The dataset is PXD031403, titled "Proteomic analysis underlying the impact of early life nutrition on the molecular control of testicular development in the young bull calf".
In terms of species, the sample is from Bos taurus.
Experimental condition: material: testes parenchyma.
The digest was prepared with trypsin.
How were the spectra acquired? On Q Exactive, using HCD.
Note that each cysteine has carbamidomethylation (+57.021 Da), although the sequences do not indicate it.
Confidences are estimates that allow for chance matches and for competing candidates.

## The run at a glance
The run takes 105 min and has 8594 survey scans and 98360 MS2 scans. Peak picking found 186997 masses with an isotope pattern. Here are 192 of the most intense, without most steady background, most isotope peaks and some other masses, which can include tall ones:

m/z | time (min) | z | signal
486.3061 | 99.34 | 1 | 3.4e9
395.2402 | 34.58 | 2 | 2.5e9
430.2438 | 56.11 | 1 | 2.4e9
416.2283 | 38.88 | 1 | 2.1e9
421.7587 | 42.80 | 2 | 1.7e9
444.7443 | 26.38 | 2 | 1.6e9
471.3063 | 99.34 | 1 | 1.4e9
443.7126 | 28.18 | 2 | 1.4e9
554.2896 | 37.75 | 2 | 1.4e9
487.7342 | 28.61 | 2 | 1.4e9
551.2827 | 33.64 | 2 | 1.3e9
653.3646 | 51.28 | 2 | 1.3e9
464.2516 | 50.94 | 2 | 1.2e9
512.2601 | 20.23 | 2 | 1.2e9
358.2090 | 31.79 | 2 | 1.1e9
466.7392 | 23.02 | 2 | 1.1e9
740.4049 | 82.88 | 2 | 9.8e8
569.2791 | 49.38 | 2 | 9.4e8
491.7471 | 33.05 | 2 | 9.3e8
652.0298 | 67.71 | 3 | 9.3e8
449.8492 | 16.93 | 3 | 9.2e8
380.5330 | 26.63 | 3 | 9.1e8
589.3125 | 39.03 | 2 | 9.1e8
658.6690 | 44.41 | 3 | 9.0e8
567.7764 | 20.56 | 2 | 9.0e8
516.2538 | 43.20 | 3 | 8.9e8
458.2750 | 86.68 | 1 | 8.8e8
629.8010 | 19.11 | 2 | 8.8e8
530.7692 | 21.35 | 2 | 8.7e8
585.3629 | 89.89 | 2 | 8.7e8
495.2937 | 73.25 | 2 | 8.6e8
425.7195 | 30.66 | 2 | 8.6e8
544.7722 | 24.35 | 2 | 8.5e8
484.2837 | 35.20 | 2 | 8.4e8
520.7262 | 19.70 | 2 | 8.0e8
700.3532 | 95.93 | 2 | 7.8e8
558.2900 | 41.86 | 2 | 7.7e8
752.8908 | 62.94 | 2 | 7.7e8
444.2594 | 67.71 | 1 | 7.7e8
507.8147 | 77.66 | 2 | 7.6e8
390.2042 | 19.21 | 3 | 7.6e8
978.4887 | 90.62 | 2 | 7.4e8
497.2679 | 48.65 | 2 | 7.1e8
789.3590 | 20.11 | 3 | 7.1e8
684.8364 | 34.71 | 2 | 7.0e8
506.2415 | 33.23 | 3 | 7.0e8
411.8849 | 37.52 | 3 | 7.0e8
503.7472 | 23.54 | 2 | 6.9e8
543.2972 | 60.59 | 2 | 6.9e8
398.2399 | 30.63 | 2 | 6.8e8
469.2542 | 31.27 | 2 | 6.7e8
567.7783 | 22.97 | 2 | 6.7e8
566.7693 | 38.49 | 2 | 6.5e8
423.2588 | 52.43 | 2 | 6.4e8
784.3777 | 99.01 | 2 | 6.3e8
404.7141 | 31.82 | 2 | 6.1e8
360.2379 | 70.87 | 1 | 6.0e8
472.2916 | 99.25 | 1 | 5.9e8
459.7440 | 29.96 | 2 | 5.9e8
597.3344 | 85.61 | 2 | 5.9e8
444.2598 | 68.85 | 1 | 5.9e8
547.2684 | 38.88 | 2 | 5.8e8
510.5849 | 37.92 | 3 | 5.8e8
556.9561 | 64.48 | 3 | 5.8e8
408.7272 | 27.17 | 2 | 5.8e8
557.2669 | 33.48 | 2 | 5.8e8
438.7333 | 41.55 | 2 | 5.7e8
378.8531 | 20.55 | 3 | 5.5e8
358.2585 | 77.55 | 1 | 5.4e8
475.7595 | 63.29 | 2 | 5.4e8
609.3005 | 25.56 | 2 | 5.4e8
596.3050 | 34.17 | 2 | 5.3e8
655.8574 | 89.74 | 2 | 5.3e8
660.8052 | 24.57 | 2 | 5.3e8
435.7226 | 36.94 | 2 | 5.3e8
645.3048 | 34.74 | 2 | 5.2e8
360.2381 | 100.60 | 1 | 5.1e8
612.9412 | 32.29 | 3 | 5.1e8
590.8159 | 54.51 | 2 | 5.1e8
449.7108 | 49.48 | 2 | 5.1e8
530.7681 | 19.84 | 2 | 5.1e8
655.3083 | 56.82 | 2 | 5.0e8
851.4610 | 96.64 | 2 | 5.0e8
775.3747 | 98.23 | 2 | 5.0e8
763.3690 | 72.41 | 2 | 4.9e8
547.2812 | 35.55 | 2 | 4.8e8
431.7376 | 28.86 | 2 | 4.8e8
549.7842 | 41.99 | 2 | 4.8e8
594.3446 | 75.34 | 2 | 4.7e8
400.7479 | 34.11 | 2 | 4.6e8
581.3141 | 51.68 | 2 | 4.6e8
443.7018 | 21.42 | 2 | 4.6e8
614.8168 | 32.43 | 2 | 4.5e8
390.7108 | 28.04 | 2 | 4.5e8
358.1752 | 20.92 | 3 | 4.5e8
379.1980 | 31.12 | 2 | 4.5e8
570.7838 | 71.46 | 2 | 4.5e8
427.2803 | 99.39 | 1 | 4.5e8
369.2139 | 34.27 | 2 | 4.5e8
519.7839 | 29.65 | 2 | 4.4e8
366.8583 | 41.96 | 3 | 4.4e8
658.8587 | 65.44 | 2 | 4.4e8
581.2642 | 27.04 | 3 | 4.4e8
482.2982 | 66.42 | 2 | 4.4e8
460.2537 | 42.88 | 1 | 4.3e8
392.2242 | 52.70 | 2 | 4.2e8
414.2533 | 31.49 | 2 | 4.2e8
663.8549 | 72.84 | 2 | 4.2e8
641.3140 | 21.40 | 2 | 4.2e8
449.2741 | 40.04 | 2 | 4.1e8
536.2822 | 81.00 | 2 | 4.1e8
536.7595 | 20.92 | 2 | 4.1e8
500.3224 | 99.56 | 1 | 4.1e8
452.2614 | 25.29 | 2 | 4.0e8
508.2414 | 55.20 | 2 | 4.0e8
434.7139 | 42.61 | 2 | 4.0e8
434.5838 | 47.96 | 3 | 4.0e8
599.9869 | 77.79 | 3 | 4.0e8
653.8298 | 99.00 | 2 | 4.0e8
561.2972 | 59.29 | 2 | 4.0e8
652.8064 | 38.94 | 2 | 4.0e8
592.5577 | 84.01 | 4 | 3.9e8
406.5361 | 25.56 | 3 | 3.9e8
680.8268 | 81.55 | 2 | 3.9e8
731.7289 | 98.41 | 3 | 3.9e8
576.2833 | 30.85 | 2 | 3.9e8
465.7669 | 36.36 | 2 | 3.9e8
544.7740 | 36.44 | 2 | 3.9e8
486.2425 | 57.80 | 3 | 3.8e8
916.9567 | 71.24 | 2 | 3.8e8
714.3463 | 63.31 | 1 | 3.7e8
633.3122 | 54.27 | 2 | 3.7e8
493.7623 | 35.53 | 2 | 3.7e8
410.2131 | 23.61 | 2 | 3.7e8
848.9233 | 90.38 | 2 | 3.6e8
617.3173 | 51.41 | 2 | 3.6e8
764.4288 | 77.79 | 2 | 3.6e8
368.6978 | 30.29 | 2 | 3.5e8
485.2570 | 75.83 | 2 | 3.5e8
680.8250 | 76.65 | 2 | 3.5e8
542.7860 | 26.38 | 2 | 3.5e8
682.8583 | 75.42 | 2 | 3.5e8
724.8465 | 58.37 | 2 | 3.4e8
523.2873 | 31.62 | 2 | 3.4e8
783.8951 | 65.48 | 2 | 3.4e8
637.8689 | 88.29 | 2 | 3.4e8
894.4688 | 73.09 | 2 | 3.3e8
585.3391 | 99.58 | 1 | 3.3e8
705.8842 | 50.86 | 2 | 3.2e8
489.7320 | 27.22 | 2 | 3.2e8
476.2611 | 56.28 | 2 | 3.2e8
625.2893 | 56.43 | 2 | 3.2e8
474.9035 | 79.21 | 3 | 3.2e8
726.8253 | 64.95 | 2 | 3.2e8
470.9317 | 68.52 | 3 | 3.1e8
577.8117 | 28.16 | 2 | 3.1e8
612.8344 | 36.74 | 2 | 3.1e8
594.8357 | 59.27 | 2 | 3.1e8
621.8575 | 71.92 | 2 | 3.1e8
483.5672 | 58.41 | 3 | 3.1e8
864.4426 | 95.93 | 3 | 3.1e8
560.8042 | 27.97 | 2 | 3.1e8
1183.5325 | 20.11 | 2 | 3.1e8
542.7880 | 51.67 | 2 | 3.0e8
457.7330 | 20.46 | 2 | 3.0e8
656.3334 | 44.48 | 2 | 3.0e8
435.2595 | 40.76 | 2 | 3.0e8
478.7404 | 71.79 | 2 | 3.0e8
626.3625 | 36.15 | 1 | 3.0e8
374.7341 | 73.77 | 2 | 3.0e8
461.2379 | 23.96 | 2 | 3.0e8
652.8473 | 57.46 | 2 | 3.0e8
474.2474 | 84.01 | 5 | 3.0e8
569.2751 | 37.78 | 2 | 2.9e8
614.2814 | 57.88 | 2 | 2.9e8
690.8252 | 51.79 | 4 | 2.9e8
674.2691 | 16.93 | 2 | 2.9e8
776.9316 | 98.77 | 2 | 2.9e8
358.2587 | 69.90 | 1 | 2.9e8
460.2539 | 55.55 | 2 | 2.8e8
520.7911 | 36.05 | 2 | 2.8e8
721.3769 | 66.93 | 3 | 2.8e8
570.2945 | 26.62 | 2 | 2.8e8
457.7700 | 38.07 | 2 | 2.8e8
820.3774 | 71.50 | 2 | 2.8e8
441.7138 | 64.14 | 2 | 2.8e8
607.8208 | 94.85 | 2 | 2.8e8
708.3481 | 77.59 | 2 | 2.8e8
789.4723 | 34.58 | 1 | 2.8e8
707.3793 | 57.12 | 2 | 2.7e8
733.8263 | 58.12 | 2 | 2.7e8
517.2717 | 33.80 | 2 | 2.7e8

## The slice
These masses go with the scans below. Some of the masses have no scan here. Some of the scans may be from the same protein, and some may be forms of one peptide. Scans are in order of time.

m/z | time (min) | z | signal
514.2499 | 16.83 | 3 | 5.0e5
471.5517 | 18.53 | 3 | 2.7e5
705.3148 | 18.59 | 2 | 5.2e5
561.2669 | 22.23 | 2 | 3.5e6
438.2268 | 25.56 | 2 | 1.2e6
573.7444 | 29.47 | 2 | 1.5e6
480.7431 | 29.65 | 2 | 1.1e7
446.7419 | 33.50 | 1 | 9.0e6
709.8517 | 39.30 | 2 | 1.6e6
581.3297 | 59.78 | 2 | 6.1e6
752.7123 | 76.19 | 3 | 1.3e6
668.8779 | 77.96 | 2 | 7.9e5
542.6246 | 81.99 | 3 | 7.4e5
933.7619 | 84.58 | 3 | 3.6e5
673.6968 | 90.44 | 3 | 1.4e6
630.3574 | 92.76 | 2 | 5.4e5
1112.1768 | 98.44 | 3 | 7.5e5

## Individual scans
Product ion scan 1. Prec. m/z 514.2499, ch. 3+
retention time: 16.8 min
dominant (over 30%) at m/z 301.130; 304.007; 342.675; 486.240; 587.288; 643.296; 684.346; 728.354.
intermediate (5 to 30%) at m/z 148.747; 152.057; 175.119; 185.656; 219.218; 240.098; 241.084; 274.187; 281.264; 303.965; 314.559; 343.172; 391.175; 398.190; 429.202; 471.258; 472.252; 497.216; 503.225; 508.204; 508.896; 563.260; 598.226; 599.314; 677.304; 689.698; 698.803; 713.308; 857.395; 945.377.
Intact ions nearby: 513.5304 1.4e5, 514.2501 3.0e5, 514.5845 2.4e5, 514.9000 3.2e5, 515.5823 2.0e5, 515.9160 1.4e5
Interpretation: KNDLQEEPTSSHR
Assignment confidence: 99%
Protein: Leucine-rich PPR motif-containing protein, mitochondrial (LRPPRC, A0AAA9SR44)
Annotation: 175.119 y1, 342.675 y6++, 398.190 y7-H2O++, 429.202 b7++, 471.258 b4, 486.240 y4, 563.260 b10-NH3++, 587.288 y5, 599.314 b5, 684.346 y6, 728.354 b6, 857.395 b7

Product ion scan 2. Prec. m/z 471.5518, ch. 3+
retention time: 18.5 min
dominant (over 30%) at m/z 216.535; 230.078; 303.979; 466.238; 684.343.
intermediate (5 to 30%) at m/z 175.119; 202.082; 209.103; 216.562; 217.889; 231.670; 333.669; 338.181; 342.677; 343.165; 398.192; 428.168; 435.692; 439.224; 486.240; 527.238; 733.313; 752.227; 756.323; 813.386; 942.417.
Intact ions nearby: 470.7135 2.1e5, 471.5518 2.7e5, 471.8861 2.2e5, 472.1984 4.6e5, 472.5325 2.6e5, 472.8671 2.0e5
Relative to scan 1, this peptide measures about 128.09 Da lighter. The peaks in common include that scan's y1, y4, y6 and y6++. Shifted by that mass: that scan's b4 to 343.165 (b3 here).
Interpretation: NDLQEEPTSSHR
Assignment confidence: 99%
Protein: Leucine-rich PPR motif-containing protein, mitochondrial (LRPPRC, A0AAA9SR44)
Annotation: 175.119 y1, 202.082 a2, 230.078 b2, 333.669 y6-H2O++, 342.677 y6++, 343.165 b3, 398.192 y7-H2O++, 486.240 y4, 527.238 y9-NH3++, 684.343 y6, 813.386 y7, 942.417 y8

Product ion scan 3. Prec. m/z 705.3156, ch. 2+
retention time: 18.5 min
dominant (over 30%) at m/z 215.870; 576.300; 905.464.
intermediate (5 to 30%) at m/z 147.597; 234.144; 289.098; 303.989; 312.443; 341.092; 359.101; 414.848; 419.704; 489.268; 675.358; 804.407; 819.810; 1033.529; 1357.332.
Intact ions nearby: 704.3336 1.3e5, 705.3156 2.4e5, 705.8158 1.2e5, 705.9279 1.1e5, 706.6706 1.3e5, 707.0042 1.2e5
Interpretation: ESCQTEVSPSASK
Assignment confidence: 99%
Protein: Crystallin beta-gamma domain containing 3 (CRYBG3, G3MZ11)
Annotation: 234.144 y2, 289.098 internal-CQ, 359.101 b3-H2O, 489.268 y5, 576.300 y6, 675.358 y7, 804.407 y8, 905.464 y9, 1033.529 y10

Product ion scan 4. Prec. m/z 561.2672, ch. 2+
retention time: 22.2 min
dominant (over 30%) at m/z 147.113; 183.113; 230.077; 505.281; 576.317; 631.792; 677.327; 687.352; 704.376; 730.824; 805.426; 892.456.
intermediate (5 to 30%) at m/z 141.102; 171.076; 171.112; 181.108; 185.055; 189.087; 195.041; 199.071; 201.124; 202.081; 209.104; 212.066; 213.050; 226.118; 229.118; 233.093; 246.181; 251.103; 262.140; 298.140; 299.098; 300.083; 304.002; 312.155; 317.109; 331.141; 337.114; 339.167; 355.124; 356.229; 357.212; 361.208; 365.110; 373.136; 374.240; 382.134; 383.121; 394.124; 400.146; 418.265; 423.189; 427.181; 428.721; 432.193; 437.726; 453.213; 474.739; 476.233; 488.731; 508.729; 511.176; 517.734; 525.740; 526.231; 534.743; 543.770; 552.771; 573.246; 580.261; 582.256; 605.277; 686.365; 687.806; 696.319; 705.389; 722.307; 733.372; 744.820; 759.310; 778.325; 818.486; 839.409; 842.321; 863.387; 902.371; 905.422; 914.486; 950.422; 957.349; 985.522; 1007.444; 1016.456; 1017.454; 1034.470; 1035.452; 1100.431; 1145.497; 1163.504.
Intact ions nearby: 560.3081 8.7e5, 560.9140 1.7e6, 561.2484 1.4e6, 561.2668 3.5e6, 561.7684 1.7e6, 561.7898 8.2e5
Interpretation: DNSTQAMQVK
Assignment confidence: 99%
Protein: Leucine-rich PPR motif-containing protein, mitochondrial (LRPPRC, A0AAA9SR44)
Annotation: 147.113 y1, 202.081 a2, 212.066 b2-H2O, 213.050 b2-NH3, 230.077 b2, 246.181 y2, 299.098 b3-H2O, 300.083 b3-NH3, 317.109 b3, 331.141 internal-QAM, 356.229 y3-H2O, 357.212 y3-NH3, 374.240 y3, 400.146 b4-H2O, 432.193 internal-TQAM, 437.726 y8-H2O++, 505.281 y4, 576.317 y5, 687.352 y6-NH3, 704.376 y6, 805.426 y7, 892.456 y8
Probably co-isolated: LGSGEPSCSVK, 2+, precursor 560.77. Ions: 171.112 b2, 677.327 y6, 863.387 y8, 950.422 y9, 1007.444 y10

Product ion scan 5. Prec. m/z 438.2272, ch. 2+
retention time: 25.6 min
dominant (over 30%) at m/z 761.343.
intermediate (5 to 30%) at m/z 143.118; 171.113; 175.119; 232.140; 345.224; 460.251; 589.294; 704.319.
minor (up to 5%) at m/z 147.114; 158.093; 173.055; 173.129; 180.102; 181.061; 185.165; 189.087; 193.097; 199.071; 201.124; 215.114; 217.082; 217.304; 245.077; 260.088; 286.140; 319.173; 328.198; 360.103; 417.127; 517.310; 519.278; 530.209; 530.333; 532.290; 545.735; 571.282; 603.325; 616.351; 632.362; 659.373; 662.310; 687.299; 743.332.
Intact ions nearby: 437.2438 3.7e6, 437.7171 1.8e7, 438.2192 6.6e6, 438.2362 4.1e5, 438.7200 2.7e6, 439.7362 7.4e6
Interpretation: DTEVNIGK
Assignment confidence: 70%
Protein: Crystallin beta-gamma domain containing 3 (CRYBG3, G3MZ11), if the peptide is right
Annotation: 147.114 y1, 189.087 a2, 199.071 b2-H2O, 217.082 b2, 530.333 y5, 659.373 y6
Probably co-isolated: IGDEDIGR, 2+, precursor 437.72. Ions: 171.113 b2, 175.119 y1, 232.140 y2, 286.140 b3, 345.224 y3, 460.251 y4, 530.209 b5, 589.294 y5, 704.319 y6, 761.343 y7

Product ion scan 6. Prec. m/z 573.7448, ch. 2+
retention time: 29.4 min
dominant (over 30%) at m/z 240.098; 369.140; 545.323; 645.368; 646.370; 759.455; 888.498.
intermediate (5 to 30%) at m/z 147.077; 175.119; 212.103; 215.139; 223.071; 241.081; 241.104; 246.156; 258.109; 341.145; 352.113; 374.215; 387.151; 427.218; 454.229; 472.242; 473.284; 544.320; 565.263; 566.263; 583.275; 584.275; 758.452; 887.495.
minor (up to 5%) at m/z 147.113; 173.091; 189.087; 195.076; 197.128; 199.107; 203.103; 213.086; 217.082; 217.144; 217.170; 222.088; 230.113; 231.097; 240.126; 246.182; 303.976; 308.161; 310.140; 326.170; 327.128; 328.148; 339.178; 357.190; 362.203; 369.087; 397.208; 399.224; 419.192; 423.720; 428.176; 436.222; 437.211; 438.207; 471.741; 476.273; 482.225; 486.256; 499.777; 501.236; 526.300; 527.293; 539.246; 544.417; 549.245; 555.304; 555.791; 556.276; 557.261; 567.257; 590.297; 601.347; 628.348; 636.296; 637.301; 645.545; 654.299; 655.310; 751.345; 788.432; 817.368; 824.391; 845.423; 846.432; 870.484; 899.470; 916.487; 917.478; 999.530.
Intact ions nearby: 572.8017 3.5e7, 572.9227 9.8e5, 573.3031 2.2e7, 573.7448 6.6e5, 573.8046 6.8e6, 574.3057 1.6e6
Interpretation: EEAYSCLM(+15.99)K
Assignment confidence: 30%
Protein: Leucine-rich PPR motif-containing protein, mitochondrial (LRPPRC, A0AAA9SR44), if the peptide is right
Annotation: 147.113 y1, 231.097 a2, 241.081 b2-H2O, 567.257 y4, 590.297 y5-CH4SO, 636.296 y5-H2O, 654.299 y5, 817.368 y6

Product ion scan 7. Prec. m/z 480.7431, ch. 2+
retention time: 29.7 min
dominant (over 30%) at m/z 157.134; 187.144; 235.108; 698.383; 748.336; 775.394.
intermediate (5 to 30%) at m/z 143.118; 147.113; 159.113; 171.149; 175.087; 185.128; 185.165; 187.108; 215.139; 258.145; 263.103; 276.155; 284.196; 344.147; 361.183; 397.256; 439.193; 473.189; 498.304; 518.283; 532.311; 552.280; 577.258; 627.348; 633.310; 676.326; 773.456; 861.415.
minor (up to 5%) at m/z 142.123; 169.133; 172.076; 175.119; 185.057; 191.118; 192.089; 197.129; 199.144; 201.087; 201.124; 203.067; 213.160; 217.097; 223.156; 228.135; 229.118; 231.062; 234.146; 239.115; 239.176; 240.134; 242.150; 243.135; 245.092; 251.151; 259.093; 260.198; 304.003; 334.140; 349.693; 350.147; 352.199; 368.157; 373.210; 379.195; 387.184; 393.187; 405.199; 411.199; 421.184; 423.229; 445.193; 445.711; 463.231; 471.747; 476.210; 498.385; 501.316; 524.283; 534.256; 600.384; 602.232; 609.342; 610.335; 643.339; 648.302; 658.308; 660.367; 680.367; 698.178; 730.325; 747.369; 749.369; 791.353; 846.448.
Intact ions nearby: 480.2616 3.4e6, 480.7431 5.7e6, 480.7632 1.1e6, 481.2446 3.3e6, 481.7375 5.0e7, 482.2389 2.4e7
Interpretation: DFAETHIK
Assignment confidence: 99%
Protein: Leucine-rich PPR motif-containing protein, mitochondrial (LRPPRC, A0AAA9SR44)
Annotation: 147.113 y1, 235.108 a2, 245.092 b2-H2O, 260.198 y2, 263.103 b2, 334.140 b3, 349.693 y6++, 350.147 internal-ETH-H2O, 352.199 internal-THI, 368.157 internal-ETH, 397.256 y3, 423.229 y7++, 439.193 internal-AETH, 498.304 y4, 627.348 y5, 680.367 y6-H2O, 698.383 y6
Probably co-isolated: AIVVTDGER, 2+, precursor 480.26. Ions: 175.119 y1, 185.128 b2, 284.196 b3, 361.183 y3, 476.210 y4, 577.258 y5, 676.326 y6, 775.394 y7

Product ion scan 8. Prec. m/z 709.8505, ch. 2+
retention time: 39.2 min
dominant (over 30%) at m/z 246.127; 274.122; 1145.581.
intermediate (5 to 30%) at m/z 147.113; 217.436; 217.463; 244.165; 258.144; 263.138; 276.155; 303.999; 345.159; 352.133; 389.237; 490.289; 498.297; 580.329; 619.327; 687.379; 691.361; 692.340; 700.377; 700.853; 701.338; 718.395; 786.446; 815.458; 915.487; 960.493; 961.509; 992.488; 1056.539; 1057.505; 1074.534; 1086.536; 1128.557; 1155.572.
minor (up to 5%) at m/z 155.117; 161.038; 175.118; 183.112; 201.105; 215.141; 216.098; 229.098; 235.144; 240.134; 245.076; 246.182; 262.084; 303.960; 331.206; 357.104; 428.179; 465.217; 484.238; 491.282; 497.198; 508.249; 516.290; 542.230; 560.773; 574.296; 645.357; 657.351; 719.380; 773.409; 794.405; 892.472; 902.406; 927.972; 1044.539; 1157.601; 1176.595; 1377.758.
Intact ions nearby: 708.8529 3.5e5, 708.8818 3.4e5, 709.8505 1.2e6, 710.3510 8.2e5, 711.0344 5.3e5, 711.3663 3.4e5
Interpretation: CIANNQVETLEK
Assignment confidence: 99%
Protein: Leucine-rich PPR motif-containing protein, mitochondrial (LRPPRC, A0AAA9SR44)
Annotation: 147.113 y1, 246.127 a2, 258.144 y2-H2O, 274.122 b2, 276.155 y2, 345.159 b3, 389.237 y3, 490.289 y4, 619.327 y5, 700.377 y6-H2O, 700.853 precursor-H2O++, 701.338 precursor-NH3++, 718.395 y6, 960.493 y8, 1056.539 y9-H2O, 1057.505 y9-NH3, 1074.534 y9, 1128.557 y10-NH3, 1145.581 y10

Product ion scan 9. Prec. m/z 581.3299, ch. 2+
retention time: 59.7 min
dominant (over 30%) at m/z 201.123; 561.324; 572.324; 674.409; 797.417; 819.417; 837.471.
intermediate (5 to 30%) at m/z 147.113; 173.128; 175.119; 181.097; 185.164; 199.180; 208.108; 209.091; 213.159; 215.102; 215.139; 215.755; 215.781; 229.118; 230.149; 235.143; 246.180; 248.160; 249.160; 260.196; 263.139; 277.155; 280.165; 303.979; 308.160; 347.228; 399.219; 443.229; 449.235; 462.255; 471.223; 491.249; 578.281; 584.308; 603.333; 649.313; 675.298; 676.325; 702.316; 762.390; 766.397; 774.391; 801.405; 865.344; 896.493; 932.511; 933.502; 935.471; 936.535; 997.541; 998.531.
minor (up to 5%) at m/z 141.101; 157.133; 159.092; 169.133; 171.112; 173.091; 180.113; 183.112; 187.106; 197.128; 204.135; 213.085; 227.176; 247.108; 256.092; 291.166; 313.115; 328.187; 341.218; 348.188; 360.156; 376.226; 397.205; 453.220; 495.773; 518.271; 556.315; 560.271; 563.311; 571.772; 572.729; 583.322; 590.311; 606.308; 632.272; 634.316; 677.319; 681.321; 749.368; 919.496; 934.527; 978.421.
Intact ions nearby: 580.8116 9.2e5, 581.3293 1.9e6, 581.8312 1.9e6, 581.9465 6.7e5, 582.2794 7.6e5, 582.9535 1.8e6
Interpretation: QPVYIVDVTK
Assignment confidence: 99%
Protein: NADH dehydrogenase [ubiquinone] 1 alpha subcomplex subunit 9, mitochondrial (NDUFA9, P34943)
Annotation: 147.113 y1, 169.133 internal-PV-CO, 173.128 internal-VT-CO, 183.112 internal-VT-H2O, 185.164 internal-IV-CO, 187.106 internal-VD-CO, 197.128 internal-PV, 201.123 internal-VT, 208.108 b2-H2O, 209.091 b2-NH3, 213.159 internal-IV, 215.102 internal-VD, 230.149 y2-H2O, 235.143 internal-VY-CO, 248.160 y2, 249.160 internal-YI-CO, 263.139 internal-VY, 277.155 internal-YI, 308.160 b3-NH3, 328.187 internal-IVD, 347.228 y3, 462.255 y4, 471.223 b4-NH3, 491.249 internal-YIVD, 561.324 y5, 572.324 precursor-H2O++, 583.322 b5-H2O, 584.308 b5-NH3, 674.409 y6, 797.417 b7-H2O, 837.471 y7, 896.493 b8-H2O, 936.535 y8, 997.541 b9-H2O
Probably co-isolated: DIIGLAETGSGK, 2+, precursor 580.81. Ions: 204.135 y2, 229.118 b2, 291.166 y3, 348.188 y4, 449.235 y5, 578.281 y6, 649.313 y7, 819.417 y9

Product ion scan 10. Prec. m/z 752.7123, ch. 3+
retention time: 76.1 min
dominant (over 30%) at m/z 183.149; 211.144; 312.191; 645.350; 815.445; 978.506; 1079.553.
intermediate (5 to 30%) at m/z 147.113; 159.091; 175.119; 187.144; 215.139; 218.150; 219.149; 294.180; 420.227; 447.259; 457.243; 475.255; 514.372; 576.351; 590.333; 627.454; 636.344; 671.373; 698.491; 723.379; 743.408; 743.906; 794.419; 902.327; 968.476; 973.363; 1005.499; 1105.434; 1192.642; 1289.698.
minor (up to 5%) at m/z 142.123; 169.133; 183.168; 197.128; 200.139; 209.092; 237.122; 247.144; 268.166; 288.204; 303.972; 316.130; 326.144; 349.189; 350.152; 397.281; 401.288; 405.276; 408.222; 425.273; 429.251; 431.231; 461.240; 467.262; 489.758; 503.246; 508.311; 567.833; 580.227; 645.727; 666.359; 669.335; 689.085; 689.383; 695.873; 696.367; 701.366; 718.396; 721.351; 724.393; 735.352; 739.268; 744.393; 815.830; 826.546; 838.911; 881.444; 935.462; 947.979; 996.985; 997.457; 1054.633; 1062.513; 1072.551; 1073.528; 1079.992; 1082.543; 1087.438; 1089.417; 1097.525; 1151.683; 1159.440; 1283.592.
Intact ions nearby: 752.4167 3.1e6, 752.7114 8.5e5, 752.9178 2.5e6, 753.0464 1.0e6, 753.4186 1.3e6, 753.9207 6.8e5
Interpretation: VFDNTCHSGSPGGNQALLLLR
Assignment confidence: 90%
Protein: Leucine-rich PPR motif-containing protein, mitochondrial (LRPPRC, A0AAA9SR44)
Annotation: 175.119 y1, 219.149 a2, 247.144 b2, 288.204 y2, 401.288 y3, 514.372 y4, 567.833 y11-NH3++, 576.351 y11++, 627.454 y5, 698.491 y6, 826.546 y7, 947.979 y18++, 996.985 y19-NH3++, 1005.499 y19++, 1054.633 y10, 1087.438 b10-H2O, 1105.434 b10, 1151.683 y11

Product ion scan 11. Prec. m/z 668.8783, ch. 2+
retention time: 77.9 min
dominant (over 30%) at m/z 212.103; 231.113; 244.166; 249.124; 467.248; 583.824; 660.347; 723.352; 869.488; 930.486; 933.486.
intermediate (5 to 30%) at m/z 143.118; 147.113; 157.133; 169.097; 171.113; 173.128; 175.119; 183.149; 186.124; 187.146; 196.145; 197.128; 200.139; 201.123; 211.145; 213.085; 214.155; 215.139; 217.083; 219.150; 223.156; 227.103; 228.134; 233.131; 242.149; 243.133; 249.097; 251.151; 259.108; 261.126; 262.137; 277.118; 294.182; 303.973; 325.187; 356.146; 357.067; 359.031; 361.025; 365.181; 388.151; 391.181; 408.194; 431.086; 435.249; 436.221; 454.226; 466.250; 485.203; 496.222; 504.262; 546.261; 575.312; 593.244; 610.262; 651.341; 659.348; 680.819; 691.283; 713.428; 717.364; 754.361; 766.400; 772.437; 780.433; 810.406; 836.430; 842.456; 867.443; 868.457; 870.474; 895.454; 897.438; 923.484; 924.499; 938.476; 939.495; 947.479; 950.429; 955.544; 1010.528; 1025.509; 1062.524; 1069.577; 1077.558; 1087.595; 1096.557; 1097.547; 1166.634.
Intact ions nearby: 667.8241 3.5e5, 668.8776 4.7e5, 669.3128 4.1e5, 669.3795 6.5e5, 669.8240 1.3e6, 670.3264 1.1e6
Interpretation: AVPNLEELNIPK
Assignment confidence: 99%
Protein: Crystallin beta-gamma domain containing 3 (CRYBG3, G3MZ11)
Annotation: 143.118 a2, 147.113 y1, 171.113 b2, 244.166 y2, 365.181 b4-NH3, 575.312 y10-NH3++, 583.824 y10++, 713.428 y6, 842.456 y7, 955.544 y8, 1069.577 y9, 1166.634 y10
Probably co-isolated: QLASALSYLEDK, 2+, precursor 669.35. Ions: 242.149 b2, 262.137 y2, 391.181 y3, 504.262 y4, 754.361 y6, 867.443 y7, 938.476 y8, 1025.509 y9, 1096.557 y10

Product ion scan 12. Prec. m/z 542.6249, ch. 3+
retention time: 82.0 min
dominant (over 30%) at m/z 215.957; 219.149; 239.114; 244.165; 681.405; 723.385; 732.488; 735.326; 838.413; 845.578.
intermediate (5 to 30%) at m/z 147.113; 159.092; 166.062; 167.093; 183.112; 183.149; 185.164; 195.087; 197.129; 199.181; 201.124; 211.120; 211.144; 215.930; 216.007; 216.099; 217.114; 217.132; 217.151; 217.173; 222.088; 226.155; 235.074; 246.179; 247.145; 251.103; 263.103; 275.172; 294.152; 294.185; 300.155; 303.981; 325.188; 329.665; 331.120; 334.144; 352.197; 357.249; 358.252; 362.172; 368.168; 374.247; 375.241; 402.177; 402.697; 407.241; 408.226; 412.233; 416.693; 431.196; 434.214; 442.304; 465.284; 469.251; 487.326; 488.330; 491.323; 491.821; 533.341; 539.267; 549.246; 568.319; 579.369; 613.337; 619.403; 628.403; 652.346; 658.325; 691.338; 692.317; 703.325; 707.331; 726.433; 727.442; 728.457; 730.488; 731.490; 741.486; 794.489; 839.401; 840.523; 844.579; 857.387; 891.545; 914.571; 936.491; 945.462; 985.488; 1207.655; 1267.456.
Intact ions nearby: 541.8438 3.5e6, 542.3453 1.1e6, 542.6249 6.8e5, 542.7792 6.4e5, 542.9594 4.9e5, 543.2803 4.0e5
Interpretation: THYFWPLLVGHQK
Assignment confidence: 99%
Protein: Leucine-rich PPR motif-containing protein, mitochondrial (LRPPRC, A0AAA9SR44)
Annotation: 147.113 y1, 159.092 immonium W, 211.120 a2, 239.114 b2, 275.172 y2, 368.168 b5++, 402.177 b3, 407.241 internal-LVGH, 412.233 y3, 416.693 b6++, 469.251 y4, 549.246 b4, 568.319 y5, 681.405 y6, 707.331 a5, 735.326 b5, 794.489 y7, 891.545 y8, 945.462 b7, 1207.655 y10-NH3
Probably co-isolated: VFDAIMNFK, 2+, precursor 542.78. Ions: 247.145 b2, 362.172 b3, 408.226 y3, 539.267 y4, 652.346 y5, 723.385 y6, 838.413 y7, 985.488 y8

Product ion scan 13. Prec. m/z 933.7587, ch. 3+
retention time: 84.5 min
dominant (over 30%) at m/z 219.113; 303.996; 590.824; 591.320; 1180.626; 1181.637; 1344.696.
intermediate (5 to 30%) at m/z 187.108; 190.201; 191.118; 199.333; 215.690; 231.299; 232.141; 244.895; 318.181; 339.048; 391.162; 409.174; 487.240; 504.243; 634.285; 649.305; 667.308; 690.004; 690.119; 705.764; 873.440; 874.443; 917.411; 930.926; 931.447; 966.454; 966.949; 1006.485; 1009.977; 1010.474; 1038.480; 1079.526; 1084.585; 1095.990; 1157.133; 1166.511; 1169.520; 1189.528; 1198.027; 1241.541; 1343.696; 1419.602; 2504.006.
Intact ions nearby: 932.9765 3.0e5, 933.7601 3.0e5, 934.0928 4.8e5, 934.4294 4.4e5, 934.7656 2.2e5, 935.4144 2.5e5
Interpretation: AFVSGFDGSAGTAIVTEEHAAM(+15.99)WTDGR
Assignment confidence: 99%
Protein: Xaa-Pro aminopeptidase 1 (XPNPEP1, Q1JPJ2)
Annotation: 191.118 a2, 219.113 b2, 232.141 y2, 318.181 b3, 391.162 y6++, 634.285 y5, 930.926 y17++, 966.454 y18++, 966.949 y18++ M+1, 1009.977 b21++, 1010.474 b21++ M+1, 1038.480 y20++, 1095.990 y21++, 1169.520 y22++, 1189.528 y10, 1198.027 y23++, 1241.541 y24++, 1419.602 y12

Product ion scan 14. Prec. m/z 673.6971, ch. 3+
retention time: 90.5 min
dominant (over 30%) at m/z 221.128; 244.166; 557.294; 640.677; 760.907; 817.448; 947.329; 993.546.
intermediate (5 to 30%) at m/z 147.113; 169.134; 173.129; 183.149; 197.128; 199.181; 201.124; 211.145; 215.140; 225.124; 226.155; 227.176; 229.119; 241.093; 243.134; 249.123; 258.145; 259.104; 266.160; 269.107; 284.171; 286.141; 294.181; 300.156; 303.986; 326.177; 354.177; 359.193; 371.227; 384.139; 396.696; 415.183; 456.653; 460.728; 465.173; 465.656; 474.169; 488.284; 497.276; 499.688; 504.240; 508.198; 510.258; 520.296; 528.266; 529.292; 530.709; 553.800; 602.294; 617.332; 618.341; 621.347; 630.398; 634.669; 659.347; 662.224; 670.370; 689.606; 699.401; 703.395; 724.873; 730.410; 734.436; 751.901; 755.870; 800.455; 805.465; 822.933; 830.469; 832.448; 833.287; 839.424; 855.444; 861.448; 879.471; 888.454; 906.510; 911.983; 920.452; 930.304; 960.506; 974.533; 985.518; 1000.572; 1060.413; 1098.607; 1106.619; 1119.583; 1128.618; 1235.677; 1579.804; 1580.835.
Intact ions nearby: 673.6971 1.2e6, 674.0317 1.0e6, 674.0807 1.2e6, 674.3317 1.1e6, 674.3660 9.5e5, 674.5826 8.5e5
Interpretation: VPIDVTHEGASLTNLLDPK
Assignment confidence: 99%
Protein: Crystallin beta-gamma domain containing 3 (CRYBG3, G3MZ11)
Annotation: 147.113 y1, 169.134 a2, 197.128 b2, 226.155 y2-H2O, 244.166 y2, 359.193 y3, 510.258 b10++, 640.677 y18+++, 699.401 y6, 800.455 y7, 855.444 y16++, 879.471 b17-H2O++, 888.454 b17++, 911.983 y17++, 960.506 y18++, 1000.572 y9, 1128.618 y11

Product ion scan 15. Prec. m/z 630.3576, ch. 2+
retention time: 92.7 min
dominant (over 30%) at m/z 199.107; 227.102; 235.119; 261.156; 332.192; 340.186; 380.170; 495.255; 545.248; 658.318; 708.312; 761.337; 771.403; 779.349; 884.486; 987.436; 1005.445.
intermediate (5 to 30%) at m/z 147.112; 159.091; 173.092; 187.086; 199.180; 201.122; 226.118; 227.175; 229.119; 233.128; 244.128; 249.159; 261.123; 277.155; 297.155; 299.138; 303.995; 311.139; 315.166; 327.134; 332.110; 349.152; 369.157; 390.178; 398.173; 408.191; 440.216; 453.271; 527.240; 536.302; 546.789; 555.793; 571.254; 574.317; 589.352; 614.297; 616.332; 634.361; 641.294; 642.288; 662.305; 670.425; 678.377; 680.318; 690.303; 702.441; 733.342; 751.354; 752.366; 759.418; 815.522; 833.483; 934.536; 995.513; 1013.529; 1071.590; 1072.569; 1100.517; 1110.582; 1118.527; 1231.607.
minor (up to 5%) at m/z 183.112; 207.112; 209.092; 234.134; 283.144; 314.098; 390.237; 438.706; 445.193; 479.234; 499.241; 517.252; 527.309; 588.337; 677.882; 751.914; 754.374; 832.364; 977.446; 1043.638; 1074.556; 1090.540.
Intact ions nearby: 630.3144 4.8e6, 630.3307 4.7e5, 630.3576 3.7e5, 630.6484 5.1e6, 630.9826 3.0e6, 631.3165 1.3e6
Interpretation: DTDLLLLTEVK
Assignment confidence: 90%
Protein: Crystallin beta-gamma domain containing 3 (CRYBG3, G3MZ11)
Annotation: 147.112 y1, 314.098 b3-H2O, 332.110 b3, 445.193 b4, 589.352 y5, 702.441 y6, 815.522 y7, 1043.638 y9
Probably co-isolated: HPYFYAPELLYYANK, 3+, precursor 630.31. Ions: 235.119 b2, 261.156 y2, 332.192 y3, 495.255 y4, 545.248 b4, 658.318 y5, 708.312 b5, 771.403 y6, 779.349 b6, 884.486 y7, 1005.445 b8, 1013.529 y8, 1110.582 y9, 1118.527 b9, 1231.607 b10

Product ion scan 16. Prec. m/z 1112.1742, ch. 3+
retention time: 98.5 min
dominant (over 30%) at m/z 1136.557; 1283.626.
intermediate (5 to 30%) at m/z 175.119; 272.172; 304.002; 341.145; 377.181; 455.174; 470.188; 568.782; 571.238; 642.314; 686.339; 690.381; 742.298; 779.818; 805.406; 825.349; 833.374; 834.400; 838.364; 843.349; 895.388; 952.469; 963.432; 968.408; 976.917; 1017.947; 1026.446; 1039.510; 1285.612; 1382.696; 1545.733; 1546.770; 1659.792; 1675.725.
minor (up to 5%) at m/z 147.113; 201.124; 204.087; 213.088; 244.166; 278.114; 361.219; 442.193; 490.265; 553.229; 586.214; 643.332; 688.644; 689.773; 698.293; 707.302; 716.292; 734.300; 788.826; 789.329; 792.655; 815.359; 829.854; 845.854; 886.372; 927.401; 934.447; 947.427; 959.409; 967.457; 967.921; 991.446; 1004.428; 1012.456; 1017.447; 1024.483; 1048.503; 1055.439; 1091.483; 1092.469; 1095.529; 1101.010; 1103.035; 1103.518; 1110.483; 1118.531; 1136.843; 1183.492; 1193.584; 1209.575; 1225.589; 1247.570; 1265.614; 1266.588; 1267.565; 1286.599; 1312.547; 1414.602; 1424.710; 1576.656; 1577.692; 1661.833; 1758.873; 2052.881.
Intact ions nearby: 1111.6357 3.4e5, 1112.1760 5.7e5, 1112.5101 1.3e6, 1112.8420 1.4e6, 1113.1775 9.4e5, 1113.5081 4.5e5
Interpretation: GMHEMGVTPDQETYVNYVFPSFDSIESVR
Assignment confidence: 99%
Protein: Leucine-rich PPR motif-containing protein, mitochondrial (LRPPRC, A0AAA9SR44)
Annotation: 175.119 y1, 201.124 internal-VT, 213.088 internal-PD, 278.114 internal-NY, 341.145 internal-PDQ, 361.219 y3, 377.181 internal-YVN, 442.193 internal-TPDQ, 455.174 b4, 470.188 internal-PDQE, 490.265 y4, 568.782 y10++, 571.238 internal-PDQET, 586.214 b5, 642.314 y11++, 690.381 y6, 698.293 b13-H2O++, 707.302 b13++, 734.300 internal-PDQETY, 742.298 b7, 779.818 b14-H2O++, 788.826 b14++, 789.329 b14++ M+1, 805.406 y7, 815.359 a8, 825.349 b8-H2O, 829.854 b15-NH3++, 838.364 b15++, 843.349 b8, 886.372 b16-H2O++, 895.388 b16++, 934.447 y8-H2O, 952.469 y8, 967.921 b17-H2O++, 968.408 b17-NH3++, 976.917 b17++, 1017.447 b18-H2O++, 1017.947 b18-NH3++, 1026.446 b18++, 1039.510 y9, 1055.439 b10, 1091.483 b19-NH3++, 1118.531 y10-H2O, 1136.557 y10, 1183.492 b11, 1265.614 y11-H2O, 1266.588 y11-NH3, 1283.626 y11, 1312.547 b12, 1382.696 y12, 1414.602 b25-NH3++, 1545.733 y13, 1576.656 b14, 1659.792 y14, 1675.725 b15, 1758.873 y15

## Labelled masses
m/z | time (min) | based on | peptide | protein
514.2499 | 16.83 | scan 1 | KNDLQEEPTSSHR | LRPPRC
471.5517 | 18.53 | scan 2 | NDLQEEPTSSHR | LRPPRC
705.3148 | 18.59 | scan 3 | ESCQTEVSPSASK | CRYBG3
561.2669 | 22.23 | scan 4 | DNSTQAMQVK | LRPPRC
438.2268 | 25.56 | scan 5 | DTEVNIGK (uncertain) | CRYBG3, if the peptide is right
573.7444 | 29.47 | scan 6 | EEAYSCLM(+15.99)K (only a guess) | LRPPRC, if the peptide is right
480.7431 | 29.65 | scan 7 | DFAETHIK | LRPPRC
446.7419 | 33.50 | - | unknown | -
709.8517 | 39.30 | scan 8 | CIANNQVETLEK | LRPPRC
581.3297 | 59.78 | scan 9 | QPVYIVDVTK | NDUFA9
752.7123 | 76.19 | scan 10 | VFDNTCHSGSPGGNQALLLLR | LRPPRC
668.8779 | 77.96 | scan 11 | AVPNLEELNIPK | CRYBG3
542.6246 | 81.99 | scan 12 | THYFWPLLVGHQK | LRPPRC
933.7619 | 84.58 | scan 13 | AFVSGFDGSAGTAIVTEEHAAM(+15.99)WTDGR | XPNPEP1
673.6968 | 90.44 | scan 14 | VPIDVTHEGASLTNLLDPK | CRYBG3
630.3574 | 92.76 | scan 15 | DTDLLLLTEVK | CRYBG3
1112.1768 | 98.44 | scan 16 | GMHEMGVTPDQETYVNYVFPSFDSIESVR | LRPPRC

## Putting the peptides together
- Scans 1, 2, 4, 7, 8, 10, 12 and 16: 8 peptides of Leucine-rich PPR motif-containing protein, mitochondrial (LRPPRC, A0AAA9SR44). These scans cover residues 66-78, 109-129, 440-452, 465-493, 941-952 and 1091-1108 of its 1404 residues. Scan 6 may belong here too.
- Scans 3, 11, 14 and 15: 4 peptides of Crystallin beta-gamma domain containing 3 (CRYBG3, G3MZ11). These scans cover residues 548-558, 887-899, 1066-1084 and 2341-2352 of its 2903 residues. Scan 5 may belong here too.